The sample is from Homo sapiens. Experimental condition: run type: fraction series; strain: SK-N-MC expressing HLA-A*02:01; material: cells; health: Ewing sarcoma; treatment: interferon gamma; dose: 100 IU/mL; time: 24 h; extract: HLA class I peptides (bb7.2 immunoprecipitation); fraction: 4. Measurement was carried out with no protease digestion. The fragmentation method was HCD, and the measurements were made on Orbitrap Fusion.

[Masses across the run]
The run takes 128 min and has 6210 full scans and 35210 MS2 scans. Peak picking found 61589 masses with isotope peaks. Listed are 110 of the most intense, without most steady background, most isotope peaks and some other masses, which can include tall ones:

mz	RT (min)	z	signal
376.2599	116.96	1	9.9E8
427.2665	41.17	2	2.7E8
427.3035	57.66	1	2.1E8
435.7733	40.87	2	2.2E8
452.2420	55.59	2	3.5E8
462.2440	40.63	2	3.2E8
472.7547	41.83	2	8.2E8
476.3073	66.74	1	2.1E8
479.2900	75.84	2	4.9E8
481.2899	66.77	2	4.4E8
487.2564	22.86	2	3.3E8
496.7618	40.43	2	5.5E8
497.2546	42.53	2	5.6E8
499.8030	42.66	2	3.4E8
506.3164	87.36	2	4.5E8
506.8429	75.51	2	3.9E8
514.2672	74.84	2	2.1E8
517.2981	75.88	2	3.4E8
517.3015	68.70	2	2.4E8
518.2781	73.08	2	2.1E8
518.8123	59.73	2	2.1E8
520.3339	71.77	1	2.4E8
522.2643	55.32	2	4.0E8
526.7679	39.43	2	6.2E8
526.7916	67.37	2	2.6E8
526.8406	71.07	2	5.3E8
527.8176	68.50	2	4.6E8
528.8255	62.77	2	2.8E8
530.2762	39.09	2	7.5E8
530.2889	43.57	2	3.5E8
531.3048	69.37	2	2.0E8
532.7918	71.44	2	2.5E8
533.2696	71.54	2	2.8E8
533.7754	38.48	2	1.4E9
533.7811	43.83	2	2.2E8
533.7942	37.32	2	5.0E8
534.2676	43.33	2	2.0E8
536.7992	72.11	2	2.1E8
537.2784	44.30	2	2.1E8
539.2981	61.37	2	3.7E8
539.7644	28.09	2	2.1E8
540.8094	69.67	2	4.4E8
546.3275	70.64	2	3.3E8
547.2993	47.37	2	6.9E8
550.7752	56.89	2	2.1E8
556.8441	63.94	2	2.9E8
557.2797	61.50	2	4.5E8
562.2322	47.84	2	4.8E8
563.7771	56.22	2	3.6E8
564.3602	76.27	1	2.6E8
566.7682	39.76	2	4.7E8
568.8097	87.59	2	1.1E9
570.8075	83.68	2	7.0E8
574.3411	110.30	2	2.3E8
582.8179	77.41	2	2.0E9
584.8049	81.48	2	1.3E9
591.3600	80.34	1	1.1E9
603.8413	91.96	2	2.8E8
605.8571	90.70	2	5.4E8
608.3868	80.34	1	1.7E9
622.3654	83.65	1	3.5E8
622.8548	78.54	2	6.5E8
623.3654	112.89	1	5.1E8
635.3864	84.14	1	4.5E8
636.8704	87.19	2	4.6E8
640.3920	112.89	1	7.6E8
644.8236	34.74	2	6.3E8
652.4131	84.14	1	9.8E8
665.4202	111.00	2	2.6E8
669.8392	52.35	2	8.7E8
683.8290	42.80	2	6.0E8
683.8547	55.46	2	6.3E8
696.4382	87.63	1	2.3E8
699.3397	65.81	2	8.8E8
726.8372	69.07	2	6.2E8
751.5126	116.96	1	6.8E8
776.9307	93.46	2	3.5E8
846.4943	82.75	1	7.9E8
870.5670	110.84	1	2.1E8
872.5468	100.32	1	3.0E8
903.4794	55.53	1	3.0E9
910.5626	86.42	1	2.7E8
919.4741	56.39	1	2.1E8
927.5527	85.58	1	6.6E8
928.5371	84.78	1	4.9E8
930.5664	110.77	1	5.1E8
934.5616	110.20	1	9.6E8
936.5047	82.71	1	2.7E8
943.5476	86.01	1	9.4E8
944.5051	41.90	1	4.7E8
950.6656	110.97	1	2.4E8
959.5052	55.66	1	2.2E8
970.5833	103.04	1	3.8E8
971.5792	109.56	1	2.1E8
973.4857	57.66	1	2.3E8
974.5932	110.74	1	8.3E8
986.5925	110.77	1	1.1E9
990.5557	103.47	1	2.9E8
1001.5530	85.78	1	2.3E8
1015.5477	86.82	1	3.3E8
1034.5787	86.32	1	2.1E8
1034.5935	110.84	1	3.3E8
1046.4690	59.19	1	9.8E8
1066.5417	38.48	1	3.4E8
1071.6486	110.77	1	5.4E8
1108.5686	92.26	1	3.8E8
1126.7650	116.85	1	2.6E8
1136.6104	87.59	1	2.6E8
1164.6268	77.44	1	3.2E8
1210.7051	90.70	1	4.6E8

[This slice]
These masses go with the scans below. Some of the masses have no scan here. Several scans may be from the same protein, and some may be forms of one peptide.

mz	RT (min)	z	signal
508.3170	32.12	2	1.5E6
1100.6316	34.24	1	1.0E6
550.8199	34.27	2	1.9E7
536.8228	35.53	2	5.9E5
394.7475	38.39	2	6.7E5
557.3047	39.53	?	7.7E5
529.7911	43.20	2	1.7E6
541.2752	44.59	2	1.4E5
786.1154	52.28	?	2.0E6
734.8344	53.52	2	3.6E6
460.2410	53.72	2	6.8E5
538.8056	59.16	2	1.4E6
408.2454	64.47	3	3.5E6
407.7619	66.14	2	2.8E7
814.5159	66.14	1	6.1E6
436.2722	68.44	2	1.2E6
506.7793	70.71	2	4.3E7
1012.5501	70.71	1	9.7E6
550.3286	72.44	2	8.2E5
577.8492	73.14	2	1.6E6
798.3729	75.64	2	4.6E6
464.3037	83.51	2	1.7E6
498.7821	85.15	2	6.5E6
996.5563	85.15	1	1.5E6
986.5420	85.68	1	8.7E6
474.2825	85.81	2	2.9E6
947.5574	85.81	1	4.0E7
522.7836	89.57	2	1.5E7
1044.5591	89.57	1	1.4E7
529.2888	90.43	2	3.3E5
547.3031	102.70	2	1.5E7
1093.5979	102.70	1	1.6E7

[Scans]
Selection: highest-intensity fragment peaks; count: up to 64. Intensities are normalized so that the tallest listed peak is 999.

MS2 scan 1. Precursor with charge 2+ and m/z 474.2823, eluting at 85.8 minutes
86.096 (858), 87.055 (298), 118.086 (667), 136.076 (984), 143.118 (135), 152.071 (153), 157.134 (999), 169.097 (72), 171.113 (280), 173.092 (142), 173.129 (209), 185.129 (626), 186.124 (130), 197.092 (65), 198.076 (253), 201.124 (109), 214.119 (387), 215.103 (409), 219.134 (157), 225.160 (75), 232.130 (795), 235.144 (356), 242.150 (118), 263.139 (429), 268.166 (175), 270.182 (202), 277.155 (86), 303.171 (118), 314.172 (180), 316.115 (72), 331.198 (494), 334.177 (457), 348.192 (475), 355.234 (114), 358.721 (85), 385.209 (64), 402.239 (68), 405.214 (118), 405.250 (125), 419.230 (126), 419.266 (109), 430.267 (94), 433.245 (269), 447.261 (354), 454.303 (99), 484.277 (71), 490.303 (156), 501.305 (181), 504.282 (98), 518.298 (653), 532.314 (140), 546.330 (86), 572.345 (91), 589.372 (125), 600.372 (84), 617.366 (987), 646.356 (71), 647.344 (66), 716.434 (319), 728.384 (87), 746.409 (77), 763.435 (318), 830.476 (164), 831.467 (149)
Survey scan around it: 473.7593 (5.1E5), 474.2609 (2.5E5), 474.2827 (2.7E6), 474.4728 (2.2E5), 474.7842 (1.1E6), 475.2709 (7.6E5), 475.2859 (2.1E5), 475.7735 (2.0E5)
Peaks accounted for:
- 118.086: y(1)
- 232.130: y(2)
- 331.198: y(3)
- 430.267: y(4)
- 501.305: y(5)
- 600.372: y(6)
- 763.435: y(7)
- 185.129: b(2)
- 348.192: b(3)
- 447.261: b(4)
- 518.298: b(5)
- 617.366: b(6)
- 716.434: b(7)
- 830.476: b(8)
- 214.119: y(2)-H2O
- 215.103: y(2)-NH3
- 314.172: y(3)-NH3
- 484.277: y(5)-NH3
- 746.409: y(7)-NH3
- 157.134: a(2)
- 419.266: a(4)
- 490.303: a(5)
- 589.372: a(6)
- 143.118: VA-CO internal
- 171.113: VA internal
- 235.144: YV-CO internal
- 263.139: YV internal
- 270.182: VAV internal
- 277.155: LY internal
- 334.177: YVA internal
- 433.245: YVAV internal
- 86.096: imm(L/I)
- 87.055: imm(N)
- 136.076: imm(Y)
ID: ALYVAVVNV (99%)
Protein: BOS complex subunit TMEM147 (TMEM147, Q9BVK8)

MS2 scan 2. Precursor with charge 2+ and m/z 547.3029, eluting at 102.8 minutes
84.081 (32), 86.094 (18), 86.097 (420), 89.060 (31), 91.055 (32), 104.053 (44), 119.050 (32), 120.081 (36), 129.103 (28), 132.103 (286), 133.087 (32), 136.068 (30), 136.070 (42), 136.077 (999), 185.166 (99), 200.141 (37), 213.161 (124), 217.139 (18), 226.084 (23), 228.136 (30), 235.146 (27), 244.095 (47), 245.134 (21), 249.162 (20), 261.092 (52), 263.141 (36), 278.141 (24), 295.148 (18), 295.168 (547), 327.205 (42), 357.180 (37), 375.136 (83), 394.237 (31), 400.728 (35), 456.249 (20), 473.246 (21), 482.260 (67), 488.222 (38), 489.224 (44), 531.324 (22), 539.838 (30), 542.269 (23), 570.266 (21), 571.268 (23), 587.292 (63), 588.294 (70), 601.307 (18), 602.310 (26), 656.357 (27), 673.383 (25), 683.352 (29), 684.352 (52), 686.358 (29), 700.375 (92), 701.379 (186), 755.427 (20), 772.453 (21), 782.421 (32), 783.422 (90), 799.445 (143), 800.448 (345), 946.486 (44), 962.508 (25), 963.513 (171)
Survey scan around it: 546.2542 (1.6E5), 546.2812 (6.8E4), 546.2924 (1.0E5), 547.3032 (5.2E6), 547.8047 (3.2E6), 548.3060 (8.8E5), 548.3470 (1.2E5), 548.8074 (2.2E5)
Peaks accounted for:
- 132.103: y(1)
- 295.168: y(2)
- 394.237: y(3)
- 213.161: b(2)
- 473.246: b(4)
- 587.292: b(5)
- 700.375: b(6)
- 799.445: b(7)
- 962.508: b(8)
- 570.266: b(5)-NH3
- 683.352: b(6)-NH3
- 782.421: b(7)-NH3
- 185.166: a(2)
- 200.141: NI-CO internal
- 217.139: LM-CO internal
- 226.084: EN-H2O internal
- 228.136: NI internal
- 235.146: VY-CO internal
- 244.095: EN internal
- 245.134: LM internal
- 261.092: ME internal
- 263.141: VY internal
- 327.205: NIV internal
- 357.180: ENI internal
- 375.136: MEN internal
- 456.249: ENIV internal
- 488.222: LMEN internal
- 86.097: imm(L/I)
- 104.053: imm(M)
- 136.077: imm(Y)
ID: VLMENIVYL (99%)
Protein: Leucine--tRNA ligase, cytoplasmic (LARS1, Q9P2J5)

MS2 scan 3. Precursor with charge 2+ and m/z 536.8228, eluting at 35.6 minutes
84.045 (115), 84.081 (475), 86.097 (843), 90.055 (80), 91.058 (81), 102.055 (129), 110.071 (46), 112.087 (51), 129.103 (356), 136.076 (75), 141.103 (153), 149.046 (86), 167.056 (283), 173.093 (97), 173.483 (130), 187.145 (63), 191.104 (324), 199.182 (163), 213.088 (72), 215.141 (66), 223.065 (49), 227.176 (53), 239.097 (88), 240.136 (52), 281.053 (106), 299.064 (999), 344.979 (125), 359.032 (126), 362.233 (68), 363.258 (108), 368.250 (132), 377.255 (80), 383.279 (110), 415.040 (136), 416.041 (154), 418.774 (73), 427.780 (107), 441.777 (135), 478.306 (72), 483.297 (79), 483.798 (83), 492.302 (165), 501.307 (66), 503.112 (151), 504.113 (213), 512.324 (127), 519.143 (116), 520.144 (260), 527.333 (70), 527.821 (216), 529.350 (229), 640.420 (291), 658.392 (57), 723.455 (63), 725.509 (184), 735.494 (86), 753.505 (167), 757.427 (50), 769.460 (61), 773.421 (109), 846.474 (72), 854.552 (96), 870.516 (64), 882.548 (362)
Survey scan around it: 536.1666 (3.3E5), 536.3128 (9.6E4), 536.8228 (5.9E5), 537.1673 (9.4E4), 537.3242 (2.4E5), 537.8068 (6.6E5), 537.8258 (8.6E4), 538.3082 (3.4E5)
Peaks accounted for:
- 90.055: y(1)
- 191.104: y(2)
- 846.474: y(7)
- 227.176: b(2)
- 383.279: b(3)
- 512.324: b(4)
- 640.420: b(5)
- 753.505: b(6)
- 377.255: b(6)++
- 882.548: b(7)
- 441.777: b(7)++
- 492.302: b(8)++
- 173.093: y(2)-H2O
- 735.494: b(6)-H2O
- 368.250: b(6)-H2O++
- 483.297: b(8)-H2O++
- 199.182: a(2)
- 725.509: a(6)
- 854.552: a(7)
- 527.821: precursor-H2O++
- 527.333: LREK internal
- 84.045: imm(E-H2O)
- 84.081: imm(K-NH3)
- 86.097: imm(L/I)
- 102.055: imm(E)
- 112.087: imm(R-NH3)
- 483.798: b(8)-H2O++ iso1
ID: LLREKLETA (99%)
Protein: Kinesin-like protein KIF1A (KIF1A, Q12756)

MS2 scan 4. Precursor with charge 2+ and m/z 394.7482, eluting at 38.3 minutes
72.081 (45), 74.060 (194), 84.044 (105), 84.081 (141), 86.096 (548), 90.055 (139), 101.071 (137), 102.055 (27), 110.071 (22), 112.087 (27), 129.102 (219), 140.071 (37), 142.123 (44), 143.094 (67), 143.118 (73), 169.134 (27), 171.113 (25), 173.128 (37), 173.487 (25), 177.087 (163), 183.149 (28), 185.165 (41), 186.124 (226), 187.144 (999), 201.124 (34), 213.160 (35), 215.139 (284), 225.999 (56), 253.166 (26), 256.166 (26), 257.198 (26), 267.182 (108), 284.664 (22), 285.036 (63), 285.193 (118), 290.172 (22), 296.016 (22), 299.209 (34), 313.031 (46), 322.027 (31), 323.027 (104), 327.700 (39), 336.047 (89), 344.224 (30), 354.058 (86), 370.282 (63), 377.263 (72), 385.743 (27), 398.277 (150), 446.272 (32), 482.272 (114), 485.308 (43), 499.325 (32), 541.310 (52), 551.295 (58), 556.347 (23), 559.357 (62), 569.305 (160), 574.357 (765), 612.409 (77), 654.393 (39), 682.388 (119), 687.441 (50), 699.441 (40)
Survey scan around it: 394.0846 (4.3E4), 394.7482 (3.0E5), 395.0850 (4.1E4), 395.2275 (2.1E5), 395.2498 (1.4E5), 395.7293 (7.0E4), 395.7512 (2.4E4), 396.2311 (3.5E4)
Peaks accounted for:
- 90.055: y(1)
- 177.087: y(2)
- 290.172: y(3)
- 574.357: y(6)
- 687.441: y(7)
- 344.224: y(7)++
- 215.139: b(2)
- 499.325: b(5)
- 612.409: b(6)
- 699.441: b(7)
- 556.347: y(6)-H2O
- 74.060: a(1)
- 187.144: a(2)
- 385.743: precursor-H2O++
- 143.118: LG-CO internal
- 171.113: LG internal
- 173.128: IS-CO internal
- 185.165: VI-CO internal
- 186.124: GK internal
- 201.124: IS internal
- 213.160: VI internal
- 285.193: GKV internal
- 299.209: LGK internal
- 398.277: LGKV internal
- 72.081: imm(V)
- 84.081: imm(K-NH3)
- 86.096: imm(L/I)
ID: TLGKVISA (99%)
Protein: Kinesin-like protein KIF1A (KIF1A, Q12756) (or a close relative)

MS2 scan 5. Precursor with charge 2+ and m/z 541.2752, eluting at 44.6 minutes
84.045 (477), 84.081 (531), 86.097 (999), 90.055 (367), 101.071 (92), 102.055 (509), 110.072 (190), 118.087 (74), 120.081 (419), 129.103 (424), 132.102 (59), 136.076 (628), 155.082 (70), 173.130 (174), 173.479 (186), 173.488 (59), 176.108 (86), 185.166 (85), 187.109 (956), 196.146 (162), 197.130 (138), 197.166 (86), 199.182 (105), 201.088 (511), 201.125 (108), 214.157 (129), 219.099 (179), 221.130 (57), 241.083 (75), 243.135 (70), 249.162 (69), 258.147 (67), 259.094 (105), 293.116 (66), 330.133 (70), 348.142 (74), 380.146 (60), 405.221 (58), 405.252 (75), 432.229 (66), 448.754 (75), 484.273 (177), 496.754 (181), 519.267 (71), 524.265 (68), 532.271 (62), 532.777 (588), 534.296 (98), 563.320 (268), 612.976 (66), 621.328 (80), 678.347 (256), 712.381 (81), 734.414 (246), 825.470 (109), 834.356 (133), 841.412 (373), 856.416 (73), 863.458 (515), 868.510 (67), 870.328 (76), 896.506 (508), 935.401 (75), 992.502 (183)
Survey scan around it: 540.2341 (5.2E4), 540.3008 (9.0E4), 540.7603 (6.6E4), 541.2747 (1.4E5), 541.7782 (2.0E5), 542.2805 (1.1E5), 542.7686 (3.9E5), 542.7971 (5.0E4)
Peaks accounted for:
- 90.055: y(1)
- 219.099: y(2)
- 348.142: y(3)
- 405.252: b(3)
- 534.296: b(4)
- 621.328: b(5)
- 734.414: b(6)
- 863.458: b(7)
- 432.229: b(7)++
- 992.502: b(8)
- 496.754: b(8)++
- 201.088: y(2)-H2O
- 330.133: y(3)-H2O
- 532.271: precursor-H2O++
- 380.146: YES internal
- 84.045: imm(E-H2O)
- 84.081: imm(K-NH3)
- 86.097: imm(L/I)
- 102.055: imm(E)
- 136.076: imm(Y)
ID: KIYESIEEA (99%)
Protein: Rho-associated protein kinase 2 (ROCK2, O75116)

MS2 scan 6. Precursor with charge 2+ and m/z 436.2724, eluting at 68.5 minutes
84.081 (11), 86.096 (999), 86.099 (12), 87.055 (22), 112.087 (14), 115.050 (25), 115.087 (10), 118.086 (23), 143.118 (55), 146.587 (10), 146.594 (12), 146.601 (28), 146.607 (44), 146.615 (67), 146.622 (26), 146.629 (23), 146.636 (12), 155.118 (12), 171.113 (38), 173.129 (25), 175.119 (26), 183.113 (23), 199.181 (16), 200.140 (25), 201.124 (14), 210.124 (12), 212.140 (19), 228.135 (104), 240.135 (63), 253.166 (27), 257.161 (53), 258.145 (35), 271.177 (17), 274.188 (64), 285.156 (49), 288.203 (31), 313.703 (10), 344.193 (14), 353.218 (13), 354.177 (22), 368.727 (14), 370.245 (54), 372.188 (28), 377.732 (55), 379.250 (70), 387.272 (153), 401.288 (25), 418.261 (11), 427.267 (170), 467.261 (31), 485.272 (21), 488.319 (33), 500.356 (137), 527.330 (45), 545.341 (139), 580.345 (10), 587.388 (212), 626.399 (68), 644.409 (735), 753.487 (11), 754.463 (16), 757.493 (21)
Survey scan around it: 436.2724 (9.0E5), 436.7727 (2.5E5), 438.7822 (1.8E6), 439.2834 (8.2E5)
Peaks accounted for:
- 118.086: y(1)
- 274.188: y(2)
- 387.272: y(3)
- 500.356: y(4)
- 587.388: y(5)
- 644.409: y(6)
- 757.493: y(7)
- 379.250: y(7)++
- 115.050: b(2)
- 228.135: b(3)
- 285.156: b(4)
- 372.188: b(5)
- 485.272: b(6)
- 754.463: b(8)
- 377.732: b(8)++
- 257.161: y(2)-NH3
- 370.245: y(3)-NH3
- 626.399: y(6)-H2O
- 313.703: y(6)-H2O++
- 210.124: b(3)-H2O
- 354.177: b(5)-H2O
- 467.261: b(6)-H2O
- 580.345: b(7)-H2O
- 368.727: b(8)-H2O++
- 87.055: a(2)
- 200.140: a(3)
- 344.193: a(5)
- 427.267: precursor-H2O++
- 143.118: GL-CO internal
- 171.113: GL internal
- 173.129: SI-CO internal
- 183.113: SI-H2O internal
- 201.124: SI internal
- 240.135: LGS-H2O internal
- 258.145: LGS internal
- 86.096: imm(L/I)
- 112.087: imm(R-NH3)
ID: GGLGSIIRV (99%)
Protein: Actin-related protein 2/3 complex subunit 5-like protein (ARPC5L, Q9BPX5)

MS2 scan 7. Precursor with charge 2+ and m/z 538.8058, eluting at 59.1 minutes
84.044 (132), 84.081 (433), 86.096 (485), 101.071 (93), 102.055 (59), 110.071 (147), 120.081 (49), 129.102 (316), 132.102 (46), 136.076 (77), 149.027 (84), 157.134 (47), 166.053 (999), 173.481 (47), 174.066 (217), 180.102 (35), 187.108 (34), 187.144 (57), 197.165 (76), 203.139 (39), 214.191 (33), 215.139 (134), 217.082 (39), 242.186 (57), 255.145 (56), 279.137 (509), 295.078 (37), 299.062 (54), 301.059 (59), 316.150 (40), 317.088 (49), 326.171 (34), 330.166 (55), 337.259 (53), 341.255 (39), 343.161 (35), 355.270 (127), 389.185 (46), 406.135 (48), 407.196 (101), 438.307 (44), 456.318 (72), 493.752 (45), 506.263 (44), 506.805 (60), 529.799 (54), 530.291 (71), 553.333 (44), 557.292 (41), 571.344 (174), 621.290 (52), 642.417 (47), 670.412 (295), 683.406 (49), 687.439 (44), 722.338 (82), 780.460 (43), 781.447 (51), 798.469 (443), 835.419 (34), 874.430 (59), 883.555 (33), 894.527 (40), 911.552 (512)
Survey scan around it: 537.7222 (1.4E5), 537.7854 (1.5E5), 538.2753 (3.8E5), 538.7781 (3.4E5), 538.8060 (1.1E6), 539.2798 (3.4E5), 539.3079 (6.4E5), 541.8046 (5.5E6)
Peaks accounted for:
- 166.053: y(1)
- 279.137: y(2)
- 407.196: y(3)
- 506.263: y(4)
- 621.290: y(5)
- 722.338: y(6)
- 835.419: y(7)
- 242.186: b(2)
- 355.270: b(3)
- 456.318: b(4)
- 571.344: b(5)
- 670.412: b(6)
- 798.469: b(7)
- 911.552: b(8)
- 102.055: y(1)-CH4SO
- 215.139: y(2)-CH4SO
- 389.185: y(3)-H2O
- 557.292: y(5)-CH4SO
- 337.259: b(3)-H2O
- 438.307: b(4)-H2O
- 553.333: b(5)-H2O
- 780.460: b(7)-H2O
- 781.447: b(7)-NH3
- 894.527: b(8)-NH3
- 214.191: a(2)
- 642.417: a(6)
- 883.555: a(8)
- 506.805: precursor-CH4SO++
- 529.799: precursor-H2O++
- 530.291: precursor-NH3++
- 217.082: TD internal
- 316.150: TDV internal
- 330.166: LTD internal
- 343.161: DVQ internal
- 84.044: imm(Q-NH3)
- 84.081: imm(K-NH3)
- 86.096: imm(L/I)
- 101.071: imm(Q)
ID: KLLTDVQLM[+15.9949] (99%)
Protein: Heat shock factor protein 1 (HSF1, Q00613)

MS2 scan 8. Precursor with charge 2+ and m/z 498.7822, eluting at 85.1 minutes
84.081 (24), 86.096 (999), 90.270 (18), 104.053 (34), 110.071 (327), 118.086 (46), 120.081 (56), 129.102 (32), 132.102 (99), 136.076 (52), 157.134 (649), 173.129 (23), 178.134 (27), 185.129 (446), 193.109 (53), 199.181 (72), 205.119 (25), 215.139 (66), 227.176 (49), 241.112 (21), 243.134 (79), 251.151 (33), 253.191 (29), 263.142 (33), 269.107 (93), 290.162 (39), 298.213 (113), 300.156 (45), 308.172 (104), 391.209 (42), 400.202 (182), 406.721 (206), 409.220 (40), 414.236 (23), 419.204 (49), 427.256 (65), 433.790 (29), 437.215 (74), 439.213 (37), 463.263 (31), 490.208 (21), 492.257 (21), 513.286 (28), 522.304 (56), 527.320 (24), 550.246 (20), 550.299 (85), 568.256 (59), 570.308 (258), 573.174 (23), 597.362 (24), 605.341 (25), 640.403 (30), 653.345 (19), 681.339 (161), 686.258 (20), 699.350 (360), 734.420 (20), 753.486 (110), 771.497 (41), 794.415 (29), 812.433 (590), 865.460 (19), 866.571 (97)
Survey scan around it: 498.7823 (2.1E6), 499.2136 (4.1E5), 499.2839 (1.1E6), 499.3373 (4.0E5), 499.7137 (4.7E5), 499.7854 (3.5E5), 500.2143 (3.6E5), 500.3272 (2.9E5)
Peaks accounted for:
- 132.102: y(1)
- 263.142: y(2)
- 400.202: y(3)
- 513.286: y(4)
- 570.308: y(5)
- 699.350: y(6)
- 812.433: y(7)
- 406.721: y(7)++
- 463.263: y(8)++
- 185.129: b(2)
- 298.213: b(3)
- 427.256: b(4)
- 597.362: b(6)
- 734.420: b(7)
- 865.460: b(8)
- 681.339: y(6)-H2O
- 157.134: a(2)
- 199.181: LL-CO internal
- 215.139: LE-CO internal
- 227.176: LL internal
- 241.112: HM-CO internal
- 243.134: LE internal
- 251.151: LH internal
- 269.107: HM internal
- 300.156: LEG internal
- 308.172: GLH internal
- 437.215: EGLH internal
- 439.213: GLHM internal
- 86.096: imm(L/I)
- 104.053: imm(M)
- 110.071: imm(H)
ID: ALLEGLHML (99%)
Protein: PRAME family member 13 (PRAMEF13, Q5VWM6) (or a close relative)

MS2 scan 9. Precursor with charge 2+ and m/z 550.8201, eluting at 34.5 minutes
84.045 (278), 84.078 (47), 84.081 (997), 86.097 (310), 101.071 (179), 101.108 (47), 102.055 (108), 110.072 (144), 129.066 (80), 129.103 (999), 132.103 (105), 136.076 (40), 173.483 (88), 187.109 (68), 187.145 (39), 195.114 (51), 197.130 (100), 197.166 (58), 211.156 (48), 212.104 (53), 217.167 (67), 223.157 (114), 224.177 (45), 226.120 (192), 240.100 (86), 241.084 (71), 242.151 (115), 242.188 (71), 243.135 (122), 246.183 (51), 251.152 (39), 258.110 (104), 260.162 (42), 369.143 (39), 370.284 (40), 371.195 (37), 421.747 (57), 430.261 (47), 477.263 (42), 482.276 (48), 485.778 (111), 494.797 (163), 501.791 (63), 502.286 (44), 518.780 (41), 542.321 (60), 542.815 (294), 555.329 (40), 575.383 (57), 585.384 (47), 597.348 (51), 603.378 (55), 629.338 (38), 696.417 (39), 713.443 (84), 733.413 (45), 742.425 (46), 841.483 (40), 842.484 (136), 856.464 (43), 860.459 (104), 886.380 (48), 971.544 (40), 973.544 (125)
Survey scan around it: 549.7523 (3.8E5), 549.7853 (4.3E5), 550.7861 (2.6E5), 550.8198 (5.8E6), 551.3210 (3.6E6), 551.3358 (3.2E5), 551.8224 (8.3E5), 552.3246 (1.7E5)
Peaks accounted for:
- 132.103: y(1)
- 260.162: y(2)
- 242.188: b(2)
- 370.284: b(3)
- 841.483: b(7)
- 242.151: y(2)-H2O
- 243.135: y(2)-NH3
- 371.195: y(3)-H2O
- 224.177: b(2)-H2O
- 101.108: a(1)
- 84.045: imm(E-H2O)
- 84.081: imm(K-NH3)
- 86.097: imm(L/I)
- 101.071: imm(Q)
- 102.055: imm(E)
ID: KLKDVQEQL (90%)
Protein: Rho-associated protein kinase 2 (ROCK2, O75116)

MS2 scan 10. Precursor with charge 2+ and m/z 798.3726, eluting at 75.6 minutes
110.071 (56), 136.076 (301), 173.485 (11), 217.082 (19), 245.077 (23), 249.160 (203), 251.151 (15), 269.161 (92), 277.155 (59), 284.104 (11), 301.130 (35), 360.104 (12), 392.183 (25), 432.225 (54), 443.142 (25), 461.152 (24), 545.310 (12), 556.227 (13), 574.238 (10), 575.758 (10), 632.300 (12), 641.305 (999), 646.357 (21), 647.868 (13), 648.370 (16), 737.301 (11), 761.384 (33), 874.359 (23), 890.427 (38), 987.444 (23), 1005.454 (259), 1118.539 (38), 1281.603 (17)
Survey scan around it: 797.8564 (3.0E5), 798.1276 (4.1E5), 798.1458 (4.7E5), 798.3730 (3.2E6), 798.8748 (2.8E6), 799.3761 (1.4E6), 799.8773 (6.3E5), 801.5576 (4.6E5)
Peaks accounted for: no assignments
ID: no confident match

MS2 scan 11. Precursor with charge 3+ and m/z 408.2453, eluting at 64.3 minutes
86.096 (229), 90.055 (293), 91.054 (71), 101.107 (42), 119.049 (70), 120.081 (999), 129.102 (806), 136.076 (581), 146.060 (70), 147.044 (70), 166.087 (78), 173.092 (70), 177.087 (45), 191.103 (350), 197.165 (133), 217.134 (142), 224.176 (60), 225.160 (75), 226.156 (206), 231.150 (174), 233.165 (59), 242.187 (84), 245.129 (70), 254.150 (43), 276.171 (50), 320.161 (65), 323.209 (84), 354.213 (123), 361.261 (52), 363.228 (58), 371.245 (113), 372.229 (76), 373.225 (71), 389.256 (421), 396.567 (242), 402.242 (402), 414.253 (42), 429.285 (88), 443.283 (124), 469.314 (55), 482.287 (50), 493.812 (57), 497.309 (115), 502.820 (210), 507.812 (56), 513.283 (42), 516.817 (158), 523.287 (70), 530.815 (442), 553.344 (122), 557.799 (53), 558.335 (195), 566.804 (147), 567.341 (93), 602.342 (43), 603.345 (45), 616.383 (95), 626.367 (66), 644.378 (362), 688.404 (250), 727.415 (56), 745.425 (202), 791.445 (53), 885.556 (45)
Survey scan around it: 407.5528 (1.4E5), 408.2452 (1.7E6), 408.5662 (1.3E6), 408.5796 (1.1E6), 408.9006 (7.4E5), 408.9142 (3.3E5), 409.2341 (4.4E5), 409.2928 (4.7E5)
Peaks accounted for:
- 90.055: y(1)
- 191.103: y(2)
- 242.187: b(2)
- 389.256: b(3)
- 885.556: b(8)
- 443.283: b(8)++
- 516.817: b(9)++
- 567.341: b(10)++
- 173.092: y(2)-H2O
- 320.161: y(3)-H2O
- 224.176: b(2)-H2O
- 225.160: b(2)-NH3
- 371.245: b(3)-H2O
- 372.229: b(3)-NH3
- 507.812: b(9)-H2O++
- 558.335: b(10)-H2O++
- 101.107: a(1)
- 361.261: a(3)
- 402.242: precursor-H2O+++
- 217.134: FP-CO internal
- 226.156: PK internal
- 245.129: FP internal
- 373.225: FPK internal
- 497.309: PKGTI internal
- 644.378: PKGTIF internal
- 86.096: imm(L/I)
- 120.081: imm(F)
ID: KLFPKGTIFTA (99%)
Protein: Mitotic checkpoint serine/threonine-protein kinase BUB1 (BUB1, O43683)

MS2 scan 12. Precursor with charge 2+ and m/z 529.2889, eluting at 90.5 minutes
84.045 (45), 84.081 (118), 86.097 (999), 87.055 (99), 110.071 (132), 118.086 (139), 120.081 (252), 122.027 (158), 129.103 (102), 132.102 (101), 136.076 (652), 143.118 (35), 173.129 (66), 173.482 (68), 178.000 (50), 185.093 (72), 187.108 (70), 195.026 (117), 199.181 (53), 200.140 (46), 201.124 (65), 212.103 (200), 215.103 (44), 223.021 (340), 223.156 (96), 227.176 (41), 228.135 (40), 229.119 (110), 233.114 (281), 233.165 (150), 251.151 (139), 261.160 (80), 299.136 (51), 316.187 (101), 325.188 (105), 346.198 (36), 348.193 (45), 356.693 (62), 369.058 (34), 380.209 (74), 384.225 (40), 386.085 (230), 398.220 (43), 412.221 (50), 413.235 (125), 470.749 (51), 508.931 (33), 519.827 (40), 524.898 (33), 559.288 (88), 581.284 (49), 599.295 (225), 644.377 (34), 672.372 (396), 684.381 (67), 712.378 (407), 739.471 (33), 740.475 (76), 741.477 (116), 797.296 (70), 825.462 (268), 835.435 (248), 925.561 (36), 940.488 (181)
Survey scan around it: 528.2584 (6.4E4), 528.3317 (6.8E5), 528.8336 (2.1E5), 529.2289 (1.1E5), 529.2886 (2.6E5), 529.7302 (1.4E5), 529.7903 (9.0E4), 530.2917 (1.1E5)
Peaks accounted for:
- 118.086: y(1)
- 233.114: y(2)
- 346.198: y(3)
- 251.151: b(2)
- 398.220: b(3)
- 599.295: b(5)
- 712.378: b(6)
- 356.693: b(6)++
- 825.462: b(7)
- 413.235: b(7)++
- 940.488: b(8)
- 470.749: b(8)++
- 215.103: y(2)-H2O
- 380.209: b(3)-H2O
- 581.284: b(5)-H2O
- 223.156: a(2)
- 684.381: a(6)
- 199.181: IL-CO internal
- 200.140: NI-CO internal
- 201.124: LD-CO internal
- 227.176: IL internal
- 228.135: NI internal
- 229.119: LD internal
- 233.165: LF-CO internal
- 261.160: LF internal
- 348.193: LFS internal
- 86.097: imm(L/I)
- 87.055: imm(N)
- 110.071: imm(H)
- 120.081: imm(F)
ID: HLFSNILDV (99%)
Protein: Rho guanine nucleotide exchange factor 16 (ARHGEF16, Q5VV41)

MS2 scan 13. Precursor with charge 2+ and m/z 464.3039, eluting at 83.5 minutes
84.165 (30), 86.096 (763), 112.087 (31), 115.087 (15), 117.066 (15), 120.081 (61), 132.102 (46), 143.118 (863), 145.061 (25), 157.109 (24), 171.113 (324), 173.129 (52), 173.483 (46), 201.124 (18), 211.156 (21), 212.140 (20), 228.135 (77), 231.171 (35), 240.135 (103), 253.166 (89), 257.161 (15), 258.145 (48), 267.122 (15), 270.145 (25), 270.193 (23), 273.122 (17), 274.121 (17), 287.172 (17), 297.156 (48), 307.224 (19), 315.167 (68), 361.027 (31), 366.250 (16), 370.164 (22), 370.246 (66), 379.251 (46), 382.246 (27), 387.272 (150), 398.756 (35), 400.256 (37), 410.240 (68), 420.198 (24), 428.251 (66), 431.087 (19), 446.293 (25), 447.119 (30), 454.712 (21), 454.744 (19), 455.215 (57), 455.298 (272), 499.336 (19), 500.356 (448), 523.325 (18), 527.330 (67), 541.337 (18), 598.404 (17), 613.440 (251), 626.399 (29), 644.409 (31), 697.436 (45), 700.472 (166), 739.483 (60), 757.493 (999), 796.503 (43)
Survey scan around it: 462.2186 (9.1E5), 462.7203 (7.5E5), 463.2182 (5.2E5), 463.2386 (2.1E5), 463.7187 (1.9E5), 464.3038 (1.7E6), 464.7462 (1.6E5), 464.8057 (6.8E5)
Peaks accounted for:
- 132.102: y(1)
- 231.171: y(2)
- 387.272: y(3)
- 500.356: y(4)
- 613.440: y(5)
- 307.224: y(5)++
- 700.472: y(6)
- 757.493: y(7)
- 379.251: y(7)++
- 171.113: b(2)
- 228.135: b(3)
- 315.167: b(4)
- 428.251: b(5)
- 541.337: b(6)
- 697.436: b(7)
- 796.503: b(8)
- 398.756: b(8)++
- 370.246: y(3)-NH3
- 739.483: y(7)-H2O
- 297.156: b(4)-H2O
- 410.240: b(5)-H2O
- 523.325: b(6)-H2O
- 143.118: a(2)
- 287.172: a(4)
- 400.256: a(5)
- 455.298: precursor-H2O++
- 117.066: GS-CO internal
- 145.061: GS internal
- 173.129: SI-CO internal
- 201.124: SI internal
- 240.135: LGS-H2O internal
- 258.145: LGS internal
- 270.193: IR internal
- 86.096: imm(L/I)
- 112.087: imm(R-NH3)
ID: GLGSIIRVL (99%)
Protein: Actin-related protein 2/3 complex subunit 5-like protein (ARPC5L, Q9BPX5)

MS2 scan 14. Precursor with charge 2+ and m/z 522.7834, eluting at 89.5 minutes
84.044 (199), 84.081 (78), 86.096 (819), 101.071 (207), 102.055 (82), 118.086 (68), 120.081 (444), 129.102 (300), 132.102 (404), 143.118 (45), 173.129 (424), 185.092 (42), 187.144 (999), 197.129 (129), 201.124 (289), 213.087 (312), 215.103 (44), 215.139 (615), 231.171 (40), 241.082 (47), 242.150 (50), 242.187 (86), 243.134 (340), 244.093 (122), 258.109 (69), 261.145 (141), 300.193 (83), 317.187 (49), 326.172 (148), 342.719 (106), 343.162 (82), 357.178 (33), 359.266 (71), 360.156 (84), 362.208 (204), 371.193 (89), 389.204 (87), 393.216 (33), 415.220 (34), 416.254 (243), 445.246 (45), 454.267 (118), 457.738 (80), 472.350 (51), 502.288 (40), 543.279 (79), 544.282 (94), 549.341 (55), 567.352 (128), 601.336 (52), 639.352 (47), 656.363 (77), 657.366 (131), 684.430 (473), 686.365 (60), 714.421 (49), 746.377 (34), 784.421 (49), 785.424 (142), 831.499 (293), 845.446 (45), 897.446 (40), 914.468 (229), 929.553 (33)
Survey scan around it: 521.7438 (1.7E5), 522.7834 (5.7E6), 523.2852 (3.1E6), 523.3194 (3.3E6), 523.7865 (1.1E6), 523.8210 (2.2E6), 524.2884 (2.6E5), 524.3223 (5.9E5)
Peaks accounted for:
- 132.102: y(1)
- 261.145: y(2)
- 389.204: y(3)
- 502.288: y(4)
- 201.124: b(2)
- 300.193: b(3)
- 415.220: b(4)
- 543.279: b(5)
- 656.363: b(6)
- 784.421: b(7)
- 243.134: y(2)-H2O
- 371.193: y(3)-H2O
- 173.129: a(2)
- 343.162: VDQ internal
- 357.178: DQI internal
- 84.044: imm(E-H2O)
- 86.096: imm(L/I)
- 101.071: imm(Q)
- 102.055: imm(E)
ID: SLVDQIQEL (99%)
Protein: Charged multivesicular body protein 7 (CHMP7, Q8WUX9)
Further peaks fit a co-eluting peptide: TLFPDIKIV (2+, m/z 523.32): y(1) 118.086, b(2) 215.139, y(2) 231.171, y(3) 359.266, b(3) 362.208, y(4) 472.350, y(6) 684.430, y(7) 831.499

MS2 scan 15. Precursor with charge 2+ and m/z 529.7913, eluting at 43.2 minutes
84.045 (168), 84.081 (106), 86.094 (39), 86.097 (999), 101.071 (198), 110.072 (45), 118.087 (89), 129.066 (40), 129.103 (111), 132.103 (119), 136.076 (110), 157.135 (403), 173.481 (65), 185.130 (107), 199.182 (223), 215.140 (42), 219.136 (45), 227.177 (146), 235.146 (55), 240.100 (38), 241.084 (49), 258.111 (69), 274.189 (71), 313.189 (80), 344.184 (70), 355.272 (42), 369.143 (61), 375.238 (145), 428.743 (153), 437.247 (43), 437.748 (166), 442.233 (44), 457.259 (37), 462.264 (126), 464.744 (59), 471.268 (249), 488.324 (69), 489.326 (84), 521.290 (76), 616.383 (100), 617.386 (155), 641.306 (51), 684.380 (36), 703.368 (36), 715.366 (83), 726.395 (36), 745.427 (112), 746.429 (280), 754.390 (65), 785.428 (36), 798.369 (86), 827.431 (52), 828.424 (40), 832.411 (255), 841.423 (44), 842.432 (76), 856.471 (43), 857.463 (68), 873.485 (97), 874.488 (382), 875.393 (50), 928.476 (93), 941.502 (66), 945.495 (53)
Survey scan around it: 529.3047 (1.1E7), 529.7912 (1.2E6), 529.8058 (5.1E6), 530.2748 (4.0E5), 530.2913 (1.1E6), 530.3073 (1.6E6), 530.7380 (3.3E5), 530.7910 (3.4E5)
Peaks accounted for:
- 118.087: y(1)
- 703.368: y(6)
- 832.411: y(7)
- 945.495: y(8)
- 227.177: b(2)
- 842.432: b(7)
- 941.502: b(8)
- 442.233: y(4)-H2O
- 928.476: y(8)-NH3
- 199.182: a(2)
- 84.045: imm(E-H2O)
- 84.081: imm(K-NH3)
- 86.097: imm(L/I)
ID: ILEDKENVV (98%)
Protein: Mitotic checkpoint serine/threonine-protein kinase BUB1 (BUB1, O43683)
Further peaks fit a co-eluting peptide: AIQEQITRV (2+, m/z 529.30): b(2) 185.130, y(2) 274.189, b(3) 313.189, y(3) 375.238, y(4) 488.324, y(5) 616.383, y(6) 745.427, y(7) 873.485

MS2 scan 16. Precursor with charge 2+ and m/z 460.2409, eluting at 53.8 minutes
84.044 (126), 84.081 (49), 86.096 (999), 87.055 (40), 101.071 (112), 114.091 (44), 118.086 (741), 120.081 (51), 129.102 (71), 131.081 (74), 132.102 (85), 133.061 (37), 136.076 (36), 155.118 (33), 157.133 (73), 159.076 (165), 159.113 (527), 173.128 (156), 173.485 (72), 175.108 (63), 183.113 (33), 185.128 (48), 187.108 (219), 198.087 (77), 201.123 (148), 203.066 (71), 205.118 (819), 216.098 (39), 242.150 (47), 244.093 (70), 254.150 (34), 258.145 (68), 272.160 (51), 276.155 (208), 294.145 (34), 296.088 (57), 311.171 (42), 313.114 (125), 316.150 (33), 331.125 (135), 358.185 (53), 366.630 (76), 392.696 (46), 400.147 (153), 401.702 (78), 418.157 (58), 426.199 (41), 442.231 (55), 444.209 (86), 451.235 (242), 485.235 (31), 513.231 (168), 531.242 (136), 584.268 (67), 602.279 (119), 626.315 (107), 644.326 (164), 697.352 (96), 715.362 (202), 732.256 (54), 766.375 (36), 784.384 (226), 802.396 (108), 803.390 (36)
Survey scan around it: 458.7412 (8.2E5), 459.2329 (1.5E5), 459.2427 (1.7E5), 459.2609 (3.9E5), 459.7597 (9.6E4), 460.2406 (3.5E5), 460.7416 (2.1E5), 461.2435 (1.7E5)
Peaks accounted for:
- 118.086: y(1)
- 205.118: y(2)
- 276.155: y(3)
- 201.123: b(2)
- 316.150: b(3)
- 444.209: b(4)
- 531.242: b(5)
- 644.326: b(6)
- 715.362: b(7)
- 802.396: b(8)
- 187.108: y(2)-H2O
- 258.145: y(3)-H2O
- 183.113: b(2)-H2O
- 426.199: b(4)-H2O
- 513.231: b(5)-H2O
- 626.315: b(6)-H2O
- 697.352: b(7)-H2O
- 784.384: b(8)-H2O
- 173.128: a(2)
- 451.235: precursor-H2O++
- 131.081: AS-CO internal
- 157.133: LA-CO internal
- 159.076: AS internal
- 185.128: LA internal
- 198.087: QS-H2O internal
- 203.066: SD internal
- 216.098: QS internal
- 244.093: DQ internal
- 254.150: SLA-H2O internal
- 272.160: SLA internal
- 313.114: SDQ-H2O internal
- 331.125: SDQ internal
- 418.157: SDQS internal
- 84.044: imm(Q-NH3)
- 86.096: imm(L/I)
- 101.071: imm(Q)
ID: LSDQSLASV (50%); else ISDQSIASV (50%)
The sequence fits with Ile and with Leu.
Protein: Forkhead box protein J3 (FOXJ3, Q9UPW0) (or a close relative)

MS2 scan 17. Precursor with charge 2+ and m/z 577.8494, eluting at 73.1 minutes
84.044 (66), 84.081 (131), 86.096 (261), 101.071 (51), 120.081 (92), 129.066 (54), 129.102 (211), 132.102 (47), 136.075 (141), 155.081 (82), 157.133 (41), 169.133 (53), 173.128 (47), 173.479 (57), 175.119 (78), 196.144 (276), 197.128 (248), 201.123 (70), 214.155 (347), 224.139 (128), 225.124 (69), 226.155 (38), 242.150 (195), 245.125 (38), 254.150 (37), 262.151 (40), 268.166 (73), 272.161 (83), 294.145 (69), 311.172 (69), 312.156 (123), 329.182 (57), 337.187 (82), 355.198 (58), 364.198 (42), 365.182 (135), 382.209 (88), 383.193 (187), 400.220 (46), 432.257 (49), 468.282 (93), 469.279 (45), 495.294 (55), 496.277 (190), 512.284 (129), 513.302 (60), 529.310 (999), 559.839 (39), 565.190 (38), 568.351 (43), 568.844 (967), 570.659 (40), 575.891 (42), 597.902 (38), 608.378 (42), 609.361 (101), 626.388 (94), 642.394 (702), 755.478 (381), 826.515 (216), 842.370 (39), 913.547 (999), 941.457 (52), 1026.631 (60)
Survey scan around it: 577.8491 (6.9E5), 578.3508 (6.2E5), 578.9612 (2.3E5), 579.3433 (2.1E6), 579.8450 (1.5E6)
Peaks accounted for:
- 175.119: y(1)
- 262.151: y(2)
- 432.257: y(4)
- 529.310: y(5)
- 642.394: y(6)
- 755.478: y(7)
- 826.515: y(8)
- 913.547: y(9)
- 1026.631: y(10)
- 242.150: b(2)
- 329.182: b(3)
- 400.220: b(4)
- 513.302: b(5)
- 626.388: b(6)
- 245.125: y(2)-NH3
- 512.284: y(5)-NH3
- 224.139: b(2)-H2O
- 225.124: b(2)-NH3
- 311.172: b(3)-H2O
- 312.156: b(3)-NH3
- 382.209: b(4)-H2O
- 383.193: b(4)-NH3
- 495.294: b(5)-H2O
- 496.277: b(5)-NH3
- 608.378: b(6)-H2O
- 609.361: b(6)-NH3
- 101.071: a(1)
- 214.155: a(2)
- 568.844: precursor-H2O++
- 155.081: PG internal
- 173.128: LS-CO internal
- 201.123: LS internal
- 254.150: LSA-H2O internal
- 268.166: LPG internal
- 272.161: LSA internal
- 355.198: PGLS internal
- 84.044: imm(Q-NH3)
- 86.096: imm(L/I)
ID: QLSAILPGLSR (99%)
Protein: PRAME family member 13 (PRAMEF13, Q5VWM6) (or a close relative)

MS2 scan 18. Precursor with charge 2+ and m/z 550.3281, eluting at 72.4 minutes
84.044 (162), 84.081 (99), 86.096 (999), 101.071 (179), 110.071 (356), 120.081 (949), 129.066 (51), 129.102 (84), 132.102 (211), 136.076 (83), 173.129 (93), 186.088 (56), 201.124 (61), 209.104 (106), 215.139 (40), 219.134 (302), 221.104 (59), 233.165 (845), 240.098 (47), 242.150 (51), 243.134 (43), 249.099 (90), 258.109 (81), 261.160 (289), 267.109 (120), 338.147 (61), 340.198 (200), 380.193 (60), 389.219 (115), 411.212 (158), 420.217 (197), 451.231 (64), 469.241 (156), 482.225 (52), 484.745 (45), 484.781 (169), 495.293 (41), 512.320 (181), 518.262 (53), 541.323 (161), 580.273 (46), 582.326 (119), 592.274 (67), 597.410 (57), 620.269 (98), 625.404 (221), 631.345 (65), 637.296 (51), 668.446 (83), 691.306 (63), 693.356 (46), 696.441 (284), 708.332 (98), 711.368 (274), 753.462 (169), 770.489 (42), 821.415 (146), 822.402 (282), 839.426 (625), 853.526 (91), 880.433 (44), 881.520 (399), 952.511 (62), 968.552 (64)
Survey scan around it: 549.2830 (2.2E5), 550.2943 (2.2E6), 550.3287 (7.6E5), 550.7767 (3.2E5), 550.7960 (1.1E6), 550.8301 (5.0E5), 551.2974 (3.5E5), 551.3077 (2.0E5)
Peaks accounted for:
- 132.102: y(1)
- 219.134: y(2)
- 512.320: b(4)
- 625.404: b(5)
- 696.441: b(6)
- 753.462: b(7)
- 881.520: b(8)
- 968.552: b(9)
- 484.781: b(9)++
- 201.124: y(2)-H2O
- 495.293: b(4)-NH3
- 597.410: a(5)
- 668.446: a(6)
- 853.526: a(8)
- 541.323: precursor-H2O++
- 242.150: LAG internal
- 84.044: imm(E-H2O)
- 86.096: imm(L/I)
- 101.071: imm(Q)
ID: RLLELAGQSL (99%)
Protein: PRAME family member 13 (PRAMEF13, Q5VWM6) (or a close relative)
Further peaks fit a co-eluting peptide: FIQEIEHAL (2+, m/z 550.29): b(2) 261.160, y(3) 340.198, b(3) 389.219, y(4) 469.241, b(4) 518.262, y(5) 582.326, b(5) 631.345, y(6) 711.368, y(7) 839.426, y(8) 952.511

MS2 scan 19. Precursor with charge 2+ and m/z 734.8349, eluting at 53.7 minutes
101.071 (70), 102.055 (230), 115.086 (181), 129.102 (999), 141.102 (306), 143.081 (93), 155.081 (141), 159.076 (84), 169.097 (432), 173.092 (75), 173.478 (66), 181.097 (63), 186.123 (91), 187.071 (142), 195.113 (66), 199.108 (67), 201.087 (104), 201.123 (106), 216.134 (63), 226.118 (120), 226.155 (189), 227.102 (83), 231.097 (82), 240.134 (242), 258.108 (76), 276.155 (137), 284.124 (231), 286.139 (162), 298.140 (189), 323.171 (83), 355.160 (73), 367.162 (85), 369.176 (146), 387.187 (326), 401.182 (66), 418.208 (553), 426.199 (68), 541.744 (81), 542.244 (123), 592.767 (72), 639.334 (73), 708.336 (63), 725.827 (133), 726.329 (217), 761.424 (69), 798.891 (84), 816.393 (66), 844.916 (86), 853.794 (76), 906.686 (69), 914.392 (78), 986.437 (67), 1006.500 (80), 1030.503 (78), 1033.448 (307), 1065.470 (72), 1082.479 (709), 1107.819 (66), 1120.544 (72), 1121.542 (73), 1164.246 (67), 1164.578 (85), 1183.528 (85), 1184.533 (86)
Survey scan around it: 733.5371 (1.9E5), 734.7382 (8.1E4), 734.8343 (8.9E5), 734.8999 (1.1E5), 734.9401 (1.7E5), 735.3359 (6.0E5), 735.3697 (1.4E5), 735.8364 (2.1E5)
Peaks accounted for: no assignments
ID: not identified

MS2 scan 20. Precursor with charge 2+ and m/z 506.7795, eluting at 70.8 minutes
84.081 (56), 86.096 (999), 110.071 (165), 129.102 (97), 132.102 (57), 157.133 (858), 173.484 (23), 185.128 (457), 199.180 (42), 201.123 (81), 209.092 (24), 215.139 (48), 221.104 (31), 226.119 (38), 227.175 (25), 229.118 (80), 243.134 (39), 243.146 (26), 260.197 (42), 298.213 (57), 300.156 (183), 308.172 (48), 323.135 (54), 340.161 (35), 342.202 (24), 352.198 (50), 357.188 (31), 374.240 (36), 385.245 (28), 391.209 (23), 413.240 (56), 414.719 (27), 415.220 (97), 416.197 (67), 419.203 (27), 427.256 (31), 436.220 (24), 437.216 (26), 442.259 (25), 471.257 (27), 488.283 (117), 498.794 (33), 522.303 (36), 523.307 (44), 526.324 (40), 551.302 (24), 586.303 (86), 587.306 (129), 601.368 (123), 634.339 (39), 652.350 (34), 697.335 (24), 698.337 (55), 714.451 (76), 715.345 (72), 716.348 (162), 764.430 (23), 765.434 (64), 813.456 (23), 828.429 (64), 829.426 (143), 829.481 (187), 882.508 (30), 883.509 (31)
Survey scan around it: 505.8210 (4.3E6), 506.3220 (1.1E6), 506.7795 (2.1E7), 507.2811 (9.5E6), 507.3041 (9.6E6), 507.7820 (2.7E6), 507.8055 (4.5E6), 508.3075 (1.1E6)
Compared with scan 8, the neutral mass is about 15.99 Da heavier. The peaks in common include scan 8's b(2), b(3), b(4) and y(1). Shifted by that mass, divided by the ion's charge: scan 8's y(3) to 416.197, y(5) to 586.303, y(6) to 715.345, y(7) to 828.429, y(7)++ to 414.719.
Peaks accounted for:
- 132.102: y(1)
- 416.197: y(3)
- 586.303: y(5)
- 715.345: y(6)
- 828.429: y(7)
- 414.719: y(7)++
- 471.257: y(8)++
- 185.128: b(2)
- 298.213: b(3)
- 427.256: b(4)
- 215.139: y(2)-CH4SO
- 352.198: y(3)-CH4SO
- 522.303: y(5)-CH4SO
- 697.335: y(6)-H2O
- 764.430: y(7)-CH4SO
- 157.133: a(2)
- 199.180: LL-CO internal
- 227.175: LL internal
- 243.134: LE internal
- 308.172: GLH internal
- 437.216: EGLH internal
- 86.096: imm(L/I)
- 110.071: imm(H)
ID: ALLEGLHM[+15.9949]L (99%)
Protein: PRAME family member 13 (PRAMEF13, Q5VWM6) (or a close relative)
Further peaks fit a co-eluting peptide: ALDLLNNKL (2+, m/z 507.30): y(2) 260.197, b(3) 300.156, y(3) 374.240, b(4) 413.240, y(4) 488.283, b(5) 526.324, y(5) 601.368, y(6) 714.451, y(7) 829.481, b(8) 882.508

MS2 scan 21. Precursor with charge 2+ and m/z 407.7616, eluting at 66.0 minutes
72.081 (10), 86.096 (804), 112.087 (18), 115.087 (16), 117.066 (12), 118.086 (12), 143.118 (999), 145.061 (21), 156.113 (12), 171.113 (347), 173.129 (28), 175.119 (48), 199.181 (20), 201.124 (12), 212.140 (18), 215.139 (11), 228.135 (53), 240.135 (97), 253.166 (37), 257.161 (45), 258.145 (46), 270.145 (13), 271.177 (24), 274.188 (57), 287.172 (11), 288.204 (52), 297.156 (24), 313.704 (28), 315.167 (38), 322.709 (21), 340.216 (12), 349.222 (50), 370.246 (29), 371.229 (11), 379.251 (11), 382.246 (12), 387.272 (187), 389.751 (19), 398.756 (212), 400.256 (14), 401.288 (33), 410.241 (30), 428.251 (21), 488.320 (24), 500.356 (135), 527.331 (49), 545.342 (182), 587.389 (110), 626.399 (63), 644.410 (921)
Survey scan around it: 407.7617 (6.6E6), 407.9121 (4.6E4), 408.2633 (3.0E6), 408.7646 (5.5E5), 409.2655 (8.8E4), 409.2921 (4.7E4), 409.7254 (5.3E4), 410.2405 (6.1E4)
Against scan 6, the neutral mass is about 57.02 Da lighter. Recurring here: scan 6's y(1), y(2), y(3), y(4), y(5), y(6) and y(7)++. Shifted by that mass, divided by the ion's charge: scan 6's b(3) to 171.113 (b(2) here), b(4) to 228.135 (b(3) here), b(5) to 315.167 (b(4) here), b(6) to 428.251 (b(5) here), b(8)++ to 349.222 (b(7)++ here).
Peaks accounted for:
- 118.086: y(1)
- 274.188: y(2)
- 387.272: y(3)
- 500.356: y(4)
- 587.389: y(5)
- 644.410: y(6)
- 322.709: y(6)++
- 379.251: y(7)++
- 171.113: b(2)
- 228.135: b(3)
- 315.167: b(4)
- 428.251: b(5)
- 349.222: b(7)++
- 257.161: y(2)-NH3
- 370.246: y(3)-NH3
- 626.399: y(6)-H2O
- 313.704: y(6)-H2O++
- 297.156: b(4)-H2O
- 410.241: b(5)-H2O
- 340.216: b(7)-H2O++
- 143.118: a(2)
- 287.172: a(4)
- 400.256: a(5)
- 398.756: precursor-H2O++
- 117.066: GS-CO internal
- 145.061: GS internal
- 173.129: SI-CO internal
- 201.124: SI internal
- 240.135: LGS-H2O internal
- 258.145: LGS internal
- 371.229: LGSI internal
- 72.081: imm(V)
- 86.096: imm(L/I)
- 112.087: imm(R-NH3)
ID: GLGSIIRV (99%)
Protein: Actin-related protein 2/3 complex subunit 5-like protein (ARPC5L, Q9BPX5)

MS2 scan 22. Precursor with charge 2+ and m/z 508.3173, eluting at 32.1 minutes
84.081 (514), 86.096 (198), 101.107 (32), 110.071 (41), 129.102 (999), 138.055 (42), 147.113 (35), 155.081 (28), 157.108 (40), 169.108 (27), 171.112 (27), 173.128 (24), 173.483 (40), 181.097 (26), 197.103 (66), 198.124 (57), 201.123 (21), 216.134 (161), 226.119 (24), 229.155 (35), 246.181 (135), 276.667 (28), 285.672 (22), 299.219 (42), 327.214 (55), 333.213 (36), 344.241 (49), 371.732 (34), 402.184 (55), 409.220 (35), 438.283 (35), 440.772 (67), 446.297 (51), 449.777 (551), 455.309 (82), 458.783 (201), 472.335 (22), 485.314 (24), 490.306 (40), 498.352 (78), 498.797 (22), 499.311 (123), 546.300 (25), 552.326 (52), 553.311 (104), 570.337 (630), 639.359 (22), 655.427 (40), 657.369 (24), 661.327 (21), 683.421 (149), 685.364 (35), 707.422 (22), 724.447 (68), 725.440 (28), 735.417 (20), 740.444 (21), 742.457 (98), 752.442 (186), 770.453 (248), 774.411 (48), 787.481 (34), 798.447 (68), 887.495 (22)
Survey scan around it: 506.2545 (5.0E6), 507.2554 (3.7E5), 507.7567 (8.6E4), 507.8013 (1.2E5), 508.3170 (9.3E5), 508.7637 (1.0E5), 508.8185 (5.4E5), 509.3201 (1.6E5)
Peaks accounted for:
- 246.181: y(2)
- 333.213: y(3)
- 446.297: y(4)
- 327.214: b(3)
- 455.309: b(4)
- 570.337: b(5)
- 285.672: b(5)++
- 683.421: b(6)
- 770.453: b(7)
- 449.777: b(8)++
- 229.155: y(2)-NH3
- 197.103: b(2)-NH3
- 438.283: b(4)-NH3
- 552.326: b(5)-H2O
- 553.311: b(5)-NH3
- 276.667: b(5)-H2O++
- 752.442: b(7)-H2O
- 440.772: b(8)-H2O++
- 299.219: a(3)
- 655.427: a(6)
- 742.457: a(7)
- 499.311: precursor-H2O++
- 171.112: GI internal
- 173.128: LS-CO internal
- 198.124: SK-H2O internal
- 201.123: LS internal
- 216.134: SK internal
- 84.081: imm(K-NH3)
- 86.096: imm(L/I)
- 101.107: imm(K)
ID: RGIKDLSKV (99%)
Protein: Leucine--tRNA ligase, cytoplasmic (LARS1, Q9P2J5)

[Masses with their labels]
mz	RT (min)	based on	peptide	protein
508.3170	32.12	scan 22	RGIKDLSKV	LARS1
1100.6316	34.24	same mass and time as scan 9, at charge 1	KLKDVQEQL	ROCK2
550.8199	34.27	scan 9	KLKDVQEQL	ROCK2
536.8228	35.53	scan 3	LLREKLETA	KIF1A
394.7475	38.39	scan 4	TLGKVISA	KIF1A (or a close relative)
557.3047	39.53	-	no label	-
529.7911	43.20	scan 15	ILEDKENVV	BUB1
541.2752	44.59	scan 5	KIYESIEEA	ROCK2
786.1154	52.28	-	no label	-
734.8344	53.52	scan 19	no label	-
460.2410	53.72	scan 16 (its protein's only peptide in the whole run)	LSDQSLASV (I or L uncertain)	FOXJ3 (or a close relative) (rests on one peptide)
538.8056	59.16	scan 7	KLLTDVQLM[+15.9949]	HSF1
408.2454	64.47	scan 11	KLFPKGTIFTA	BUB1
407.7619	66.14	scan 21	GLGSIIRV	ARPC5L
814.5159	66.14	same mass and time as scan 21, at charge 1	GLGSIIRV	ARPC5L
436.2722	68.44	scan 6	GGLGSIIRV	ARPC5L
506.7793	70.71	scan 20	ALLEGLHM[+15.9949]L	PRAMEF13 (or a close relative)
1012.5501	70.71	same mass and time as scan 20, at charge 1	ALLEGLHM[+15.9949]L	PRAMEF13 (or a close relative)
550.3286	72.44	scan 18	RLLELAGQSL	PRAMEF13 (or a close relative)
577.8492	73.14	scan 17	QLSAILPGLSR	PRAMEF13 (or a close relative)
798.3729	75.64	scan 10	no label	-
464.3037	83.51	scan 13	GLGSIIRVL	ARPC5L
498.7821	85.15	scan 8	ALLEGLHML	PRAMEF13 (or a close relative)
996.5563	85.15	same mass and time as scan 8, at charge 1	ALLEGLHML	PRAMEF13 (or a close relative)
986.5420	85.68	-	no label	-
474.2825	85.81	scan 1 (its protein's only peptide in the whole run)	ALYVAVVNV	TMEM147 (rests on one peptide)
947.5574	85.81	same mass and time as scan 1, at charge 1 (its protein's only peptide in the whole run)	ALYVAVVNV	TMEM147 (rests on one peptide)
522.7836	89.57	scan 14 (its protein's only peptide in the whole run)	SLVDQIQEL	CHMP7 (rests on one peptide)
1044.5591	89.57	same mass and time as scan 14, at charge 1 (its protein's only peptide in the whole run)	SLVDQIQEL	CHMP7 (rests on one peptide)
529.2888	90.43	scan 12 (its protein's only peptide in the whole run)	HLFSNILDV	ARHGEF16 (rests on one peptide)
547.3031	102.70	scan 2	VLMENIVYL	LARS1
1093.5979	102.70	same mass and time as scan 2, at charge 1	VLMENIVYL	LARS1

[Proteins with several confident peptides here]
- Scans 2 and 22: 2 peptides of Leucine--tRNA ligase, cytoplasmic (LARS1, Q9P2J5). These scans cover residues 1019-1027 and 1105-1113 of its 1176 residues.
- Scans 3 and 4: 2 peptides of Kinesin-like protein KIF1A (KIF1A, Q12756). These scans cover residues 277-284 and 1396-1404 of its 1690 residues. 1 of the peptides could also come from a close relative.
- Scans 5 and 9: 2 peptides of Rho-associated protein kinase 2 (ROCK2, O75116). These scans cover residues 720-728 and 995-1003 of its 1388 residues.
- Scans 6, 13 and 21: 3 peptides of Actin-related protein 2/3 complex subunit 5-like protein (ARPC5L, Q9BPX5). These scans cover residues 138-147 of its 153 residues.
- Scans 8, 17, 18 and 20: 3 peptides of PRAME family member 13 (PRAMEF13, Q5VWM6). These scans cover residues 8-17, 80-88 and 365-375 of its 474 residues. Each could also come from a close relative.
- Scans 11 and 15: 2 peptides of Mitotic checkpoint serine/threonine-protein kinase BUB1 (BUB1, O43683). These scans cover residues 621-629 and 954-964 of its 1085 residues.